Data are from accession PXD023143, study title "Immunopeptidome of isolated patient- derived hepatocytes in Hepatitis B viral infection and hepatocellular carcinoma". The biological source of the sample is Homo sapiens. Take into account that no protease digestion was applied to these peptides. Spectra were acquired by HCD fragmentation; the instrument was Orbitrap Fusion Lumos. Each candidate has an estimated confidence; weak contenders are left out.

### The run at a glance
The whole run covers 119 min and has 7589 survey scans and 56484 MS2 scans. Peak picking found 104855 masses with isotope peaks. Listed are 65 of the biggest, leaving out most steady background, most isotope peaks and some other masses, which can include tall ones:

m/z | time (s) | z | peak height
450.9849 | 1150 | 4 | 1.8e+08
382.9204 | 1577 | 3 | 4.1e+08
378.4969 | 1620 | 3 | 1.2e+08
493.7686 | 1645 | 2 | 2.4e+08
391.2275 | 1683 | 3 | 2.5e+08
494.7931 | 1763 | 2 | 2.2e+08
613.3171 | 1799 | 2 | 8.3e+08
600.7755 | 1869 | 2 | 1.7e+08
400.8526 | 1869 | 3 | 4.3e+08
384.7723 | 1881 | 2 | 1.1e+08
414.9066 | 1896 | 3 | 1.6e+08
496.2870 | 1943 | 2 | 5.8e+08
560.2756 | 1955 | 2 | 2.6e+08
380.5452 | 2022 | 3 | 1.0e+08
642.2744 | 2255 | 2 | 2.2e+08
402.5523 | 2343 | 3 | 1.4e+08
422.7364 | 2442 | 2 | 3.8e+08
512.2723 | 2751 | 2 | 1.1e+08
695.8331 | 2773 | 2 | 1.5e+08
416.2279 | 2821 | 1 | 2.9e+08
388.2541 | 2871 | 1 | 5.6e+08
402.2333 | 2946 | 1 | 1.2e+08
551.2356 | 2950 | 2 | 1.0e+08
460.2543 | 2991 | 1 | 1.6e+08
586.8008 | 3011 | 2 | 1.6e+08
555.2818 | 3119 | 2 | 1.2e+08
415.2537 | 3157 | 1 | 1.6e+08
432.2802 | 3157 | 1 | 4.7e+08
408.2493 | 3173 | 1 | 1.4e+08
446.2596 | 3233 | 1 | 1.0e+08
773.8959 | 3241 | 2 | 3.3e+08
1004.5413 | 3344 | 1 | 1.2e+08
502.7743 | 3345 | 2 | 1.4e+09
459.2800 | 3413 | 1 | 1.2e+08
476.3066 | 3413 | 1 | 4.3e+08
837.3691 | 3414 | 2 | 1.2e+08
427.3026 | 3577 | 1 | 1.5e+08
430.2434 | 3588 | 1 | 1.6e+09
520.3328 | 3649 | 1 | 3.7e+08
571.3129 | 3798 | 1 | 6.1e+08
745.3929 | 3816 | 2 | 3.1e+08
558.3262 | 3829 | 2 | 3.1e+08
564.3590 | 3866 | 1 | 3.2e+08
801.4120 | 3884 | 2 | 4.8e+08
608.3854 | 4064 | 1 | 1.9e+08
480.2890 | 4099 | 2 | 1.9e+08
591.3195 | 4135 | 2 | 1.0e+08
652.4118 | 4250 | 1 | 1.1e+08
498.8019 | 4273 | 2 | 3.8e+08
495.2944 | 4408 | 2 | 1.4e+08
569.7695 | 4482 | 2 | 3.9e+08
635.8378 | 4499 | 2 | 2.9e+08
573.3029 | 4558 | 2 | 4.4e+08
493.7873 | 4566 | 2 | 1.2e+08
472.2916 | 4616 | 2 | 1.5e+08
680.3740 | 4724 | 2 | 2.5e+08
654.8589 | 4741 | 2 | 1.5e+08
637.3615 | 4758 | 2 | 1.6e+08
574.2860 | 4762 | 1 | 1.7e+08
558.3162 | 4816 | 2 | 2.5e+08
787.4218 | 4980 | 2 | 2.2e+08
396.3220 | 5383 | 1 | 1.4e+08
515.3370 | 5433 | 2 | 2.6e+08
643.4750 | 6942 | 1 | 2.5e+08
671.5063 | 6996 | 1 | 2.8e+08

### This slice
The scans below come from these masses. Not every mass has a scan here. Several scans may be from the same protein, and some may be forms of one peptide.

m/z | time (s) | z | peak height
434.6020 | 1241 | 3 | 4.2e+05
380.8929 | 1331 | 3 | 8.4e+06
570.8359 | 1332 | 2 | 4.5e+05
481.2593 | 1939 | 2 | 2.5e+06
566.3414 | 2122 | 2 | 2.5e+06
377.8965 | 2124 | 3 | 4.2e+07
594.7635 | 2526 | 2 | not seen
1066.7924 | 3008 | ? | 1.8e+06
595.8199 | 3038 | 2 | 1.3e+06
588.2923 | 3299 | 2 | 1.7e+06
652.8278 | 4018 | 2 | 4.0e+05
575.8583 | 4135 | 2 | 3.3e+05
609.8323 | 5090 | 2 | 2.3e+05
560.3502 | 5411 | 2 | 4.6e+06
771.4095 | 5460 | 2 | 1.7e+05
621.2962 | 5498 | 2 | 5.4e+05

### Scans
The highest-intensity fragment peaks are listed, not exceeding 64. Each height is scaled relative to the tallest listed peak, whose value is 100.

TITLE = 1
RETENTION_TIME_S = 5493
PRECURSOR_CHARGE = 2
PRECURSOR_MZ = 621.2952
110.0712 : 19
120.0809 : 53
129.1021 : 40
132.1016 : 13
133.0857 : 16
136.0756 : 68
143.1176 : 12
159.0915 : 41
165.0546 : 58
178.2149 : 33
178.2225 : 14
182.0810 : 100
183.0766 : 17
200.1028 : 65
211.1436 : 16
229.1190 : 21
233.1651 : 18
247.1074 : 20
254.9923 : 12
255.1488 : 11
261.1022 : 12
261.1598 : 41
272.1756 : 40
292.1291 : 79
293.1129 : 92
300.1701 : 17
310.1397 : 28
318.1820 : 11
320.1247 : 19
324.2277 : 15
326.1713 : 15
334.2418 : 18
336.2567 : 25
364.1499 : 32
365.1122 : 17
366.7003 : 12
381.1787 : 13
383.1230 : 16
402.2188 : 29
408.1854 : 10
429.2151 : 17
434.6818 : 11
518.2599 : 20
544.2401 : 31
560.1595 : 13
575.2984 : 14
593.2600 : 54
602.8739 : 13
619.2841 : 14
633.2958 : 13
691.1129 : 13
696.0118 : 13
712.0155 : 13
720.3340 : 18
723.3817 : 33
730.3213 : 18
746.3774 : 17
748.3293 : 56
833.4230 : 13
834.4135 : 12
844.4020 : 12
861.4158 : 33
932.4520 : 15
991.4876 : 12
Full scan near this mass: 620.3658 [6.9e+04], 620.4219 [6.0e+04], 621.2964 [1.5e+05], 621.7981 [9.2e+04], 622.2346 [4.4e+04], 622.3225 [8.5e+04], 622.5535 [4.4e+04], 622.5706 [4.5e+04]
Match: WLEDFGLAQY, probability 98%
Source protein: Liprin-beta-2 (PPFIBP2, Q8ND30)
Ions assigned:
- 182.0810: y1+ +Y
- 310.1397: y2+ +Q
- 381.1787: y3+ +A
- 300.1701: b2+ +WL
- 429.2151: b3+ +E
- 544.2401: b4+ +D
- 748.3293: b6+ +FG
- 861.4158: b7+ +L
- 932.4520: b8+ +A
- 292.1291: y2-H2O+
- 293.1129: y2-NH3+
- 364.1499: y3-NH3+
- 730.3213: b6-H2O+
- 272.1756: a2+
- 720.3340: a6+
- 833.4230: a7+
- 318.1820: int FGL
- 320.1247: int DFG
- 120.0809: imm F
- 136.0756: imm Y
- 159.0915: imm W

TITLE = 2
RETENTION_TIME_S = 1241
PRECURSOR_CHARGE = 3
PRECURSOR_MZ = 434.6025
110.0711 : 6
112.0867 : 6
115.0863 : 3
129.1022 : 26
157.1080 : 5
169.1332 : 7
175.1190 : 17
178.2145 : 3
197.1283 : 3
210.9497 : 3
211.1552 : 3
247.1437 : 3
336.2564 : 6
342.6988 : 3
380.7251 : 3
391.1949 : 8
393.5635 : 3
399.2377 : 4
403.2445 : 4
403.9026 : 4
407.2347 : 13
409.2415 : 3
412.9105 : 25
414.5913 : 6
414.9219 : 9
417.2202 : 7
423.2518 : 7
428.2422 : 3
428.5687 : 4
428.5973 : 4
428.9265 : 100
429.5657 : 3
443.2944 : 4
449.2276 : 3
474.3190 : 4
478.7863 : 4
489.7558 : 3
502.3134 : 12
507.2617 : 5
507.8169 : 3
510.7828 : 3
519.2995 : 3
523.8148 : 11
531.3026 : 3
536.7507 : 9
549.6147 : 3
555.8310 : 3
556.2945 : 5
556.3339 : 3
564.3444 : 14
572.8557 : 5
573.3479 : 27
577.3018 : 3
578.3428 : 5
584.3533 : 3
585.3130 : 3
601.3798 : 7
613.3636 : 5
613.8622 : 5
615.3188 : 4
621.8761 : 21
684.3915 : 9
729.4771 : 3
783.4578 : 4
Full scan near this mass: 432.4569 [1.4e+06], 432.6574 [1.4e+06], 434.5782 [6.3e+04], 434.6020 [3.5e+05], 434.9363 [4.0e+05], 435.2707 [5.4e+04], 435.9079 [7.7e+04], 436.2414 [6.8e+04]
Match: RVFVVKRQNR, probability 99%
Source protein: Ragulator complex protein LAMTOR4 (LAMTOR4, Q0VGL1)
Ions assigned:
- 175.1190: y1+ +R
- 417.2202: y3+ +QN
- 523.8148: y8++
- 573.3479: y9++ +V
- 403.2445: b3+ +RVF
- 502.3134: b4+ +V
- 601.3798: b5+ +V
- 729.4771: b6+ +K
- 443.2944: b7++ +R
- 564.3444: b9++ +QN
- 157.1080: y1-H2O+
- 556.2945: y4-NH3+
- 684.3915: y5-NH3+
- 342.6988: y5-NH3++
- 783.4578: y6-NH3+
- 584.3533: b5-NH3+
- 555.8310: b9-NH3++
- 474.3190: a4+
- 428.5973: parent-H2O+++
- 428.9265: parent-NH3+++
- 247.1437: int VF
- 112.0867: imm R-NH3
- 556.3339: b9-NH3++ iso1

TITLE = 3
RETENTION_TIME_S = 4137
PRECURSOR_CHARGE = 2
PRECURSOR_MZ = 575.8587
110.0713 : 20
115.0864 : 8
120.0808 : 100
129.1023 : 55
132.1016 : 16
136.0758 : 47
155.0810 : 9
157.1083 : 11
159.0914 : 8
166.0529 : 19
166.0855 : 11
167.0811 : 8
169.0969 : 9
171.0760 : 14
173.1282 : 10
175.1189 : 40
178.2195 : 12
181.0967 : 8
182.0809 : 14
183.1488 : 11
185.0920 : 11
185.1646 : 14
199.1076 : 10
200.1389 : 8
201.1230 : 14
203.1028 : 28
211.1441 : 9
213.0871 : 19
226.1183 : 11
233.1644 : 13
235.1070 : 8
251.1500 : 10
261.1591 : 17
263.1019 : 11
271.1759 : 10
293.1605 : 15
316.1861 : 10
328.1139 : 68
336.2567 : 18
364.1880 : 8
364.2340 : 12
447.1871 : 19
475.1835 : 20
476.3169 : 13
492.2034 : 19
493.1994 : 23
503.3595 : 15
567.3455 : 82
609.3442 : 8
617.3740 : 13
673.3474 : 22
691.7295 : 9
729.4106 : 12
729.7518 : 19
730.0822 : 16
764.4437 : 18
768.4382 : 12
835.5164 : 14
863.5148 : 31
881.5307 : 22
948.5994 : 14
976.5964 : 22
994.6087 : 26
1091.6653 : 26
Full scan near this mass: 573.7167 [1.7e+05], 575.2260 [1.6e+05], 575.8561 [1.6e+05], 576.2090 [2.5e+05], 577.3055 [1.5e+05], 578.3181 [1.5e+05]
Match: RLIAYFVLR, probability 99%
Source protein: ATP-binding cassette sub-family G member 1 (ABCG1, P45844)
Ions assigned:
- 175.1189: y1+ +R
- 768.4382: y6+
- 881.5307: y7+ +I
- 994.6087: y8+ +L
- 617.3740: b5+
- 764.4437: b6+ +F
- 863.5148: b7+ +V
- 976.5964: b8+ +L
- 157.1083: y1-H2O+
- 271.1759: y2-NH3+
- 835.5164: a7+
- 948.5994: a8+
- 567.3455: parent-NH3++
- 120.0808: imm F
- 136.0758: imm Y

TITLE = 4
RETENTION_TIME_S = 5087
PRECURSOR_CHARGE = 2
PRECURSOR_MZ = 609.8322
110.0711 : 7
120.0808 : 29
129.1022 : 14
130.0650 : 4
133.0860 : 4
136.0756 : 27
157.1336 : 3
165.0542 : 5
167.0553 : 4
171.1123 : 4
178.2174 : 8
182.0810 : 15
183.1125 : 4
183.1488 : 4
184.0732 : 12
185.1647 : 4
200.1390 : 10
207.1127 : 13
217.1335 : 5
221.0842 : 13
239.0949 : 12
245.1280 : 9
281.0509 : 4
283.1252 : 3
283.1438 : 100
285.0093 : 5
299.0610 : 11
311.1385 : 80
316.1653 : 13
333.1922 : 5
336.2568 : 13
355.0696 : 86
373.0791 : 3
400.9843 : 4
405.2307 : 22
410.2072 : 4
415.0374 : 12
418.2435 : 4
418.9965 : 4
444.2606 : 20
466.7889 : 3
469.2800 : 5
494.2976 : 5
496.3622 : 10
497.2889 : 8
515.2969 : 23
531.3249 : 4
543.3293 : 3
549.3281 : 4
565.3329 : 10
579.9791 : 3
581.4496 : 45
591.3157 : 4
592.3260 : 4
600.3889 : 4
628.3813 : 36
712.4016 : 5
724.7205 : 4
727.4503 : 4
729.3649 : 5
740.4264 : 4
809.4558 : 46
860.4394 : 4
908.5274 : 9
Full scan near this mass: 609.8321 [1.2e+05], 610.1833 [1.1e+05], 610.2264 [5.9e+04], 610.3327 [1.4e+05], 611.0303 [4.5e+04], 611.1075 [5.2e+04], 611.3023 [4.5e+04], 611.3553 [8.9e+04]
Match: FYVPFAKALY, probability 99%
Source protein: Lipid droplet-associated hydrolase (LDAH, Q9H6V9)
Ions assigned:
- 182.0810: y1+ +Y
- 494.2976: y4+ +KAL
- 565.3329: y5+ +A
- 712.4016: y6+ +F
- 809.4558: y7+ +P
- 405.2307: y7++
- 908.5274: y8+ +V
- 311.1385: b2+ +FY
- 410.2072: b3+ +V
- 283.1438: a2+
- 200.1390: int AK
- 217.1335: int PF-CO
- 245.1280: int PF
- 316.1653: int PFA
- 418.2435: int FAKA
- 444.2606: int PFAK
- 515.2969: int PFAKA
- 628.3813: int PFAKAL
- 120.0808: imm F
- 136.0756: imm Y

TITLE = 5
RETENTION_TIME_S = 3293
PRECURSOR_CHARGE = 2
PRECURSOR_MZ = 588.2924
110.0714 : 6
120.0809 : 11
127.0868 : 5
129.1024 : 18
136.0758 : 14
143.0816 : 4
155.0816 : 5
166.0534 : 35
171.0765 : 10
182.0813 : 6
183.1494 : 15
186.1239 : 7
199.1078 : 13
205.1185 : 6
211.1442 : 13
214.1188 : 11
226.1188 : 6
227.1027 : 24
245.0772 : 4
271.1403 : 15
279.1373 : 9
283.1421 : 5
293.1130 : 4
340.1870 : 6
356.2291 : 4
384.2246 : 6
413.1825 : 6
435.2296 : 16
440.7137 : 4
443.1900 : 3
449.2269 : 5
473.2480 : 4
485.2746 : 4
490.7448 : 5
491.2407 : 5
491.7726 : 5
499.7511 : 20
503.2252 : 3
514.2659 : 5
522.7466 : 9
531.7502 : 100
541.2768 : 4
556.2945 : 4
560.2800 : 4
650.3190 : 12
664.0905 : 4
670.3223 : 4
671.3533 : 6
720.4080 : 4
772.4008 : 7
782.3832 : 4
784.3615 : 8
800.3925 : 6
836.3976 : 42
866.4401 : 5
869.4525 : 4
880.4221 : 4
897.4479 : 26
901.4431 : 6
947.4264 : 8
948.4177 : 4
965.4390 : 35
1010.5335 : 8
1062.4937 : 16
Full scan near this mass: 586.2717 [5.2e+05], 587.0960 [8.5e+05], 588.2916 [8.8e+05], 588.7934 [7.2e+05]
Match: LPEWKENIM(+15.99), probability 99%
Source protein: TRPM8 channel-associated factor 1 (TCAF1, Q9Y4C2)
Ions assigned:
- 166.0534: y1+ +M(+15.99)
- 279.1373: y2+ +I
- 650.3190: y5+ +KEN
- 836.3976: y6+ +W
- 965.4390: y7+ +E
- 1062.4937: y8+ +P
- 531.7502: y8++
- 211.1442: b2+ +LP
- 340.1870: b3+ +E
- 897.4479: b7+
- 449.2269: b7++
- 1010.5335: b8+ +I
- 772.4008: y6-CH4SO+
- 901.4431: y7-CH4SO+
- 947.4264: y7-H2O+
- 948.4177: y7-NH3+
- 499.7511: y8-CH4SO++
- 522.7466: y8-H2O++
- 880.4221: b7-NH3+
- 440.7137: b7-NH3++
- 183.1494: a2+
- 869.4525: a7+
- 556.2945: parent-CH4SO++
- 199.1078: int PE-CO
- 227.1027: int PE
- 413.1825: int PEW
- 485.2746: int KENI
- 541.2768: int PEWK
- 670.3223: int PEWKE
- 784.3615: int PEWKEN

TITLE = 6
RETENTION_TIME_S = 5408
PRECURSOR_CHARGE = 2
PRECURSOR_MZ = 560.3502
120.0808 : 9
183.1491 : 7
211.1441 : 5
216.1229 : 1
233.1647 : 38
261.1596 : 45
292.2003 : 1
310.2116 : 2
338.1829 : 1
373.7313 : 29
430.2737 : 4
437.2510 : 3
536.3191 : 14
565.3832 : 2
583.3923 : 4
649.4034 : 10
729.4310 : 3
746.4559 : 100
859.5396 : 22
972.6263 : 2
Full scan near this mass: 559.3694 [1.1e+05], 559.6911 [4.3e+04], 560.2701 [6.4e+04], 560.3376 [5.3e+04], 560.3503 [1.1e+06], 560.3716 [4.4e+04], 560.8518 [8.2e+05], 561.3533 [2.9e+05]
Match: FLLPIVVRY, probability 99%
Source protein: Serine/threonine-protein phosphatase 4 regulatory subunit 1 (PPP4R1, Q8TF05)
Ions assigned:
- 338.1829: y2+ +RY
- 437.2510: y3+ +V
- 536.3191: y4+ +V
- 649.4034: y5+ +I
- 746.4559: y6+ +P
- 373.7313: y6++
- 859.5396: y7+ +L
- 430.2737: y7++
- 972.6263: y8+ +L
- 261.1596: b2+ +FL
- 729.4310: y6-NH3+
- 233.1647: a2+
- 183.1491: int LP-CO
- 211.1441: int LP
- 310.2116: int PIV
- 565.3832: int PIVVR
- 120.0808: imm F

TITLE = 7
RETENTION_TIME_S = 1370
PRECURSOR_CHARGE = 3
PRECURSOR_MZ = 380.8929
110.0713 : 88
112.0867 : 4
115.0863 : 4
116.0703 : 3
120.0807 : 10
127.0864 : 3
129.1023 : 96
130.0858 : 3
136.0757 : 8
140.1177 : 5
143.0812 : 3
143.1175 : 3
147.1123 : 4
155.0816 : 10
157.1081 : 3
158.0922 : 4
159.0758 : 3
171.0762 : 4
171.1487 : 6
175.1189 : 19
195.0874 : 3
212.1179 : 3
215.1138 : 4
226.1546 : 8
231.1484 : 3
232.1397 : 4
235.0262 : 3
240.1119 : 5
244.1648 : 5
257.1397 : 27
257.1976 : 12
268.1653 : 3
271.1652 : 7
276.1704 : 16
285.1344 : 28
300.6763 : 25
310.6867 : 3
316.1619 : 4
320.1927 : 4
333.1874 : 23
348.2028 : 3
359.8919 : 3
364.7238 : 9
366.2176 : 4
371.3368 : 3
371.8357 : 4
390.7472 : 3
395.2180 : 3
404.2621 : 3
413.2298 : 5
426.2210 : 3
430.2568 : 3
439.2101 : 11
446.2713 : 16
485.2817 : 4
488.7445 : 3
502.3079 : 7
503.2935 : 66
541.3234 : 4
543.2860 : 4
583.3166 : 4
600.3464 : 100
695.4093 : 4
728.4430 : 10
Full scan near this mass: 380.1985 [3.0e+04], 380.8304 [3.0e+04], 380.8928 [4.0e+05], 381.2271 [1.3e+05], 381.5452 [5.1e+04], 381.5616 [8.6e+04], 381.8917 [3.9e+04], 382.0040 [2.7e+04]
Match: HFKKPGLTGR, probability 99%
Source protein: E3 ubiquitin-protein ligase UBR2 (UBR2, Q8IWV8)
Ions assigned:
- 175.1189: y1+ +R
- 232.1397: y2+ +G
- 333.1874: y3+ +T
- 446.2713: y4+ +L
- 503.2935: y5+ +G
- 600.3464: y6+ +P
- 300.6763: y6++
- 728.4430: y7+ +K
- 364.7238: y7++
- 502.3079: y9++ +FK
- 285.1344: b2+ +HF
- 413.2298: b3+ +K
- 541.3234: b4+ +K
- 271.1652: b4++
- 348.2028: b6++ +PG
- 157.1081: y1-H2O+
- 158.0922: y1-NH3+
- 215.1138: y2-NH3+
- 316.1619: y3-NH3+
- 485.2817: y5-H2O+
- 583.3166: y6-NH3+
- 395.2180: b3-H2O+
- 310.6867: b5-H2O++
- 257.1397: a2+
- 127.0864: int PG-CO
- 155.0816: int PG
- 159.0758: int TG
- 226.1546: int KP
- 257.1976: int KK
- 268.1653: int PGL
- 276.1704: int FK
- 404.2621: int FKK
- 110.0713: imm H
- 112.0867: imm R-NH3
- 120.0807: imm F

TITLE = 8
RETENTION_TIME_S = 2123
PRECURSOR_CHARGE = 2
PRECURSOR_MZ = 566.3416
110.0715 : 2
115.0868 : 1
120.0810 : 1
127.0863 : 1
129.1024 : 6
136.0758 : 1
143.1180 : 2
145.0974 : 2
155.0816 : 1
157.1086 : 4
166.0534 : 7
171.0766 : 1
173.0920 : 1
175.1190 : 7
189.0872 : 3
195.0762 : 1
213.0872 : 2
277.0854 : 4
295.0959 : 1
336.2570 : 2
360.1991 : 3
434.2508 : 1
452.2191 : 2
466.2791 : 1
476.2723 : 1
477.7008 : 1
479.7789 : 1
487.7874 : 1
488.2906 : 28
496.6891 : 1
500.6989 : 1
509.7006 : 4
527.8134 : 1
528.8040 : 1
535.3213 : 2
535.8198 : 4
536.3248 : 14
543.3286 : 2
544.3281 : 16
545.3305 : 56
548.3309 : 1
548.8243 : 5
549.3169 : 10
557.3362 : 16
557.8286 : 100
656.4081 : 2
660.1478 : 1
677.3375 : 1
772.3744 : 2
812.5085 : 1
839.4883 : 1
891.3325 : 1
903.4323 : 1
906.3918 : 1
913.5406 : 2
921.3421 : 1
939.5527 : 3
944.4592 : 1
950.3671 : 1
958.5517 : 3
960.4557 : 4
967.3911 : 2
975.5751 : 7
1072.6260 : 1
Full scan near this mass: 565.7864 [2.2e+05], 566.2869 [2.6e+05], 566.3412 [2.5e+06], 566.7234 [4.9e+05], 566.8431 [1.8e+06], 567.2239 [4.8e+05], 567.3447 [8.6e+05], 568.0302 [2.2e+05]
Match: RYRLPVATR, probability 99%
Source protein: TRPM8 channel-associated factor 1 (TCAF1, Q9Y4C2)
Ions assigned:
- 175.1190: y1+ +R
- 543.3286: y5+
- 656.4081: y6+ +L
- 812.5085: y7+ +R
- 975.5751: y8+ +Y
- 488.2906: y8++
- 476.2723: b3+ +RYR
- 157.1086: y1-H2O+
- 958.5517: y8-NH3+
- 479.7789: y8-NH3++
- 839.4883: b7-NH3+
- 939.5527: b8-H2O+
- 557.3362: parent-H2O++
- 557.8286: parent-NH3++
- 145.0974: int AT-CO
- 155.0816: int AT-H2O
- 173.0920: int AT
- 136.0758: imm Y

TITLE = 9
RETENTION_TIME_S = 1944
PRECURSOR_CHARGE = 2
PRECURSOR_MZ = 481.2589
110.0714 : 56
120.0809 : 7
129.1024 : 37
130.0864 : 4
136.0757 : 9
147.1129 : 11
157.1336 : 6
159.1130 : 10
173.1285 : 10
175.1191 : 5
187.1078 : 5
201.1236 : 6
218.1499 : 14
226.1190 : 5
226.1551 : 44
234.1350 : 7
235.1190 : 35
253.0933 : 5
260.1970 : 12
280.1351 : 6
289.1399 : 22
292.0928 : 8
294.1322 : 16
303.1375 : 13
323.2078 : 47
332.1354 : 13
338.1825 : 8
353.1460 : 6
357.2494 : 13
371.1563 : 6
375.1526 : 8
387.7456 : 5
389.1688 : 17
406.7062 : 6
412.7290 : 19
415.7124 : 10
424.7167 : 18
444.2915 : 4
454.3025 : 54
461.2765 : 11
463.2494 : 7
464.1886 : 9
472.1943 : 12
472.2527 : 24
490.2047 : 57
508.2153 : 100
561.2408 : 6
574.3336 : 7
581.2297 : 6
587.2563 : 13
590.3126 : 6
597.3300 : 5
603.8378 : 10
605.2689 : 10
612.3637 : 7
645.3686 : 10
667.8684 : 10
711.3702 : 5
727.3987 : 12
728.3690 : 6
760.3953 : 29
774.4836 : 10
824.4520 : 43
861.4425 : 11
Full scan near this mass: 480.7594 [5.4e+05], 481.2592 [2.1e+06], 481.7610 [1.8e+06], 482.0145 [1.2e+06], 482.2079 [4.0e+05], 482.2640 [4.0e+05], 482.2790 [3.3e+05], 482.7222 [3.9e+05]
Match: HPDGTPPKL, probability 99%
Source protein: Pro-interleukin-16 (IL16, Q14005)
Ions assigned:
- 260.1970: y2+ +KL
- 357.2494: y3+ +P
- 454.3025: y4+ +P
- 727.3987: y7+ +DGT
- 824.4520: y8+ +P
- 412.7290: y8++
- 235.1190: b2+ +HP
- 508.2153: b5+ +DGT
- 605.2689: b6+ +P
- 303.1375: b6++
- 415.7124: b8++ +PK
- 332.1354: b3-H2O+
- 490.2047: b5-H2O+
- 587.2563: b6-H2O+
- 294.1322: b6-H2O++
- 406.7062: b8-H2O++
- 472.2527: parent-H2O++
- 226.1551: int PK
- 323.2078: int PPK
- 371.1563: int PDGT
- 110.0714: imm H

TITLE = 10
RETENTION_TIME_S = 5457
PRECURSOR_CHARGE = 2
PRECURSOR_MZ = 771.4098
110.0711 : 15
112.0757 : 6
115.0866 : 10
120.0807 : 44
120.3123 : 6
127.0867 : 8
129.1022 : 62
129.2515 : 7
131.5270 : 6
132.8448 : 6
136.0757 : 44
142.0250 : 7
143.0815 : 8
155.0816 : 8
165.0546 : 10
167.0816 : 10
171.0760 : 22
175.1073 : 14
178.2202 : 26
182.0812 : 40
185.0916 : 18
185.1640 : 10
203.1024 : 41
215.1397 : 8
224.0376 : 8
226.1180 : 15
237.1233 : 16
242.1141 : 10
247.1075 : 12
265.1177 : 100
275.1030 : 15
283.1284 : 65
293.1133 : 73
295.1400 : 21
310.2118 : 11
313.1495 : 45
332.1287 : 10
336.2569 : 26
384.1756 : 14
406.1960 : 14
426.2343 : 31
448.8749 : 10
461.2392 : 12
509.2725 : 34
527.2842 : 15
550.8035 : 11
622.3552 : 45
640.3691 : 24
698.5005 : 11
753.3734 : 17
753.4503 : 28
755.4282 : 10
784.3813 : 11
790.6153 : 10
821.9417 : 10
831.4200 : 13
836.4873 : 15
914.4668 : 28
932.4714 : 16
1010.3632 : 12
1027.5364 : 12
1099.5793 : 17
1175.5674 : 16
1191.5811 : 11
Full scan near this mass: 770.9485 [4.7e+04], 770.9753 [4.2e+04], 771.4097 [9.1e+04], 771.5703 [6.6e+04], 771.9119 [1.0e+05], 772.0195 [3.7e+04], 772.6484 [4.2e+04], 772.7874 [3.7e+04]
Match: EYLPSQITILTTY, probability 99%
Source protein: NFX1-type zinc finger-containing protein 1 (ZNFX1, Q9P2E3)
Ions assigned:
- 182.0812: y1+ +Y
- 283.1284: y2+ +T
- 384.1756: y3+ +T
- 293.1133: b2+ +EY
- 406.1960: b3+ +L
- 831.4200: b7+
- 932.4714: b8+ +T
- 275.1030: b2-H2O+
- 914.4668: b8-H2O+
- 1027.5364: b9-H2O+
- 265.1177: a2+
- 295.1400: int PSQ-H2O
- 313.1495: int PSQ
- 426.2343: int LPSQ
- 461.2392: int YLPS
- 527.2842: int PSQIT
- 640.3691: int PSQITI
- 136.0757: imm Y

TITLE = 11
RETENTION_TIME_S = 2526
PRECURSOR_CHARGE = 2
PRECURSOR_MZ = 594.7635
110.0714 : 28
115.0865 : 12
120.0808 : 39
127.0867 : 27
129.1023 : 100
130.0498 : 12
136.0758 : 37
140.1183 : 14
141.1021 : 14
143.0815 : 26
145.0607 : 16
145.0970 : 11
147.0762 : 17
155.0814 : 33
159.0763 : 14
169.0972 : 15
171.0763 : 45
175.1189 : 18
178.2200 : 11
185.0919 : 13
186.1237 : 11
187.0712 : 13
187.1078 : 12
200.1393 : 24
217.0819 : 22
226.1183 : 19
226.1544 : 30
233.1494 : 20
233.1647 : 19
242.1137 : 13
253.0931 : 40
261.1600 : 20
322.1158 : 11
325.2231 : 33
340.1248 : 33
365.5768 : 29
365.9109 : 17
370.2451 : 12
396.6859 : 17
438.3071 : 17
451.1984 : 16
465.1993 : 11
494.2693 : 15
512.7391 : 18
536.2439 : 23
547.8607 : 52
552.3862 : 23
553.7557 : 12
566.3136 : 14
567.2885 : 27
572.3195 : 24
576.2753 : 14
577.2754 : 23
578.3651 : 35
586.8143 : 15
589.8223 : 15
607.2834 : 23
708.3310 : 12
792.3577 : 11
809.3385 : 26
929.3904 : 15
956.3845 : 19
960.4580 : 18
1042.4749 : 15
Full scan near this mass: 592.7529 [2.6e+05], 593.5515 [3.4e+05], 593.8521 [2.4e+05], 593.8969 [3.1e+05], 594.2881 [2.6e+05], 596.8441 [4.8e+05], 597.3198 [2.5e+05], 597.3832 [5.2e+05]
Match: DHSPVASDM(+15.99)TL, probability 90%
Source protein: E3 ubiquitin-protein ligase UBR2 (UBR2, Q8IWV8)
Ions assigned:
- 233.1494: y2+ +TL
- 253.0931: b2+ +DH
- 340.1248: b3+ +S
- 536.2439: b5+ +PV
- 607.2834: b6+ +A
- 809.3385: b8+ +SD
- 956.3845: b9+ +M(+15.99)
- 322.1158: b3-H2O+
- 110.0714: imm H

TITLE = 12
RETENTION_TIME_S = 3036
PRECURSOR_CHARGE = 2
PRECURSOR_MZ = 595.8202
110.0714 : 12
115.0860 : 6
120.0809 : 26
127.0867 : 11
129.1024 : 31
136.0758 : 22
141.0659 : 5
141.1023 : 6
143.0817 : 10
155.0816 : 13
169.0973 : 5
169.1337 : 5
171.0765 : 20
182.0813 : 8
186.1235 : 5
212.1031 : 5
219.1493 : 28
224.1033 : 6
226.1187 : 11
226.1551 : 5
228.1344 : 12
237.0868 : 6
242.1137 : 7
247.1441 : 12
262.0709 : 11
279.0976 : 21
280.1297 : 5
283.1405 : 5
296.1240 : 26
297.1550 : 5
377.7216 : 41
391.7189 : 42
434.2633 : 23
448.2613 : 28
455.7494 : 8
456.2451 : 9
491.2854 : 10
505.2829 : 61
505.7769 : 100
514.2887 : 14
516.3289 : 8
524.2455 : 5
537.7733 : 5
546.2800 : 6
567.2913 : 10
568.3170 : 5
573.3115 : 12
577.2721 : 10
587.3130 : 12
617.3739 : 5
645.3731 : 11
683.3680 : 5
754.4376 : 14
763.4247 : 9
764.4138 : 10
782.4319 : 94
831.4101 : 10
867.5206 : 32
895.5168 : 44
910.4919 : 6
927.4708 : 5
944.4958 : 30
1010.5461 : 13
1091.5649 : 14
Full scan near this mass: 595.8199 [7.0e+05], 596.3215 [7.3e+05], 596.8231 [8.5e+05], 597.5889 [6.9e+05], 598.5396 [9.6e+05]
Match: VFLREHLNY, probability 99%
Source protein: ATP-binding cassette sub-family G member 1 (ABCG1, P45844)
Ions assigned:
- 182.0813: y1+ +Y
- 296.1240: y2+ +N
- 831.4101: y6+
- 944.4958: y7+ +L
- 1091.5649: y8+ +F
- 546.2800: y8++
- 247.1441: b2+ +VF
- 516.3289: b4+ +LR
- 645.3731: b5+ +E
- 782.4319: b6+ +H
- 391.7189: b6++
- 895.5168: b7+ +L
- 448.2613: b7++
- 505.2829: b8++ +N
- 279.0976: y2-NH3+
- 927.4708: y7-NH3+
- 537.7733: y8-NH3++
- 764.4138: b6-H2O+
- 219.1493: a2+
- 617.3739: a5+
- 754.4376: a6+
- 867.5206: a7+
- 228.1344: int LN
- 110.0714: imm H
- 120.0809: imm F
- 136.0758: imm Y

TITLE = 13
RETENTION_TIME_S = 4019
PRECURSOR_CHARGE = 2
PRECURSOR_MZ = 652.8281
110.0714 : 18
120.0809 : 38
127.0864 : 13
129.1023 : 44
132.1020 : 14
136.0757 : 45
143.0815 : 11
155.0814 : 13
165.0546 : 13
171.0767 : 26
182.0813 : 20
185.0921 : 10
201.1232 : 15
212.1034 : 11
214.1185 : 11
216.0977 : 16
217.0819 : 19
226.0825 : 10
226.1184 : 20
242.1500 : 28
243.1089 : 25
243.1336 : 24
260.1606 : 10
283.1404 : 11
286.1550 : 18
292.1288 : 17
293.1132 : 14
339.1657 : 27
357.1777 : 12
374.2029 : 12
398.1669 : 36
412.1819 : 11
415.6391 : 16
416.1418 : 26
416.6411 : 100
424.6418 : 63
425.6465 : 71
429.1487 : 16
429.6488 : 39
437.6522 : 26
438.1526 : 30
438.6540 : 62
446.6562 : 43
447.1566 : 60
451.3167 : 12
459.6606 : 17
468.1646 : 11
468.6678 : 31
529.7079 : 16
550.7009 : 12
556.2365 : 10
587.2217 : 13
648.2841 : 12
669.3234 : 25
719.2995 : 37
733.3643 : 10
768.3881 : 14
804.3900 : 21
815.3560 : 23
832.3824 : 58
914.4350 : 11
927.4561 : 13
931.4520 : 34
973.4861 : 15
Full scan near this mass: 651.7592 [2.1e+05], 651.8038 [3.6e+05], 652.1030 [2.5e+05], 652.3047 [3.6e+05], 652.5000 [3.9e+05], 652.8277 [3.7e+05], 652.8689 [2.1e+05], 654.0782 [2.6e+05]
Match: YPANDSALVNQL, probability 99%
Source protein: NADPH--cytochrome P450 reductase (POR, P16435)
Ions assigned:
- 132.1020: y1+ +L
- 260.1606: y2+ +Q
- 374.2029: y3+ +N
- 973.4861: y9+
- 719.2995: b7+
- 832.3824: b8+ +L
- 931.4520: b9+ +V
- 242.1500: y2-H2O+
- 243.1336: y2-NH3+
- 357.1777: y3-NH3+
- 815.3560: b8-NH3+
- 804.3900: a8+
- 283.1404: int PAN
- 398.1669: int PAND
- 556.2365: int PANDSA
- 136.0757: imm Y

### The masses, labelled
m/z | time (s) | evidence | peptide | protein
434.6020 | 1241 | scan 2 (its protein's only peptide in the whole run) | RVFVVKRQNR | LAMTOR4 (rests on one peptide)
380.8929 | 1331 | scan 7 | HFKKPGLTGR | UBR2
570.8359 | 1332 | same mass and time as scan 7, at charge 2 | HFKKPGLTGR | UBR2
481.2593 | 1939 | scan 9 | HPDGTPPKL | IL16
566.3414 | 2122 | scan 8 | RYRLPVATR | TCAF1
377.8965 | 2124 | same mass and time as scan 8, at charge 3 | RYRLPVATR | TCAF1
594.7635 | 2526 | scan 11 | DHSPVASDM(+15.99)TL | UBR2
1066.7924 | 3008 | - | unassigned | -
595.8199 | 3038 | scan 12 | VFLREHLNY | ABCG1
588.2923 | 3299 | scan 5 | LPEWKENIM(+15.99) | TCAF1
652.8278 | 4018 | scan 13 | YPANDSALVNQL | POR
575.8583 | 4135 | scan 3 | RLIAYFVLR | ABCG1
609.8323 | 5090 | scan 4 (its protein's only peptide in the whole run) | FYVPFAKALY | LDAH (rests on one peptide)
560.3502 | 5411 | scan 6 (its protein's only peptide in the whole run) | FLLPIVVRY | PPP4R1 (rests on one peptide)
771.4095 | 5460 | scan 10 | EYLPSQITILTTY | ZNFX1
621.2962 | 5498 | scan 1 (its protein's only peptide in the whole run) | WLEDFGLAQY | PPFIBP2 (rests on one peptide)

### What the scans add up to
- Scans 3 and 12: 2 peptides of ATP-binding cassette sub-family G member 1 (ABCG1, P45844). These scans cover residues 483-491 and 663-671 of its 678 residues.
- Scans 5 and 8: 2 peptides of TRPM8 channel-associated factor 1 (TCAF1, Q9Y4C2). These scans cover residues 471-479 and 903-911 of its 921 residues.
- Scans 7 and 11: 2 peptides of E3 ubiquitin-protein ligase UBR2 (UBR2, Q8IWV8). These scans cover residues 819-828 and 1079-1089 of its 1755 residues.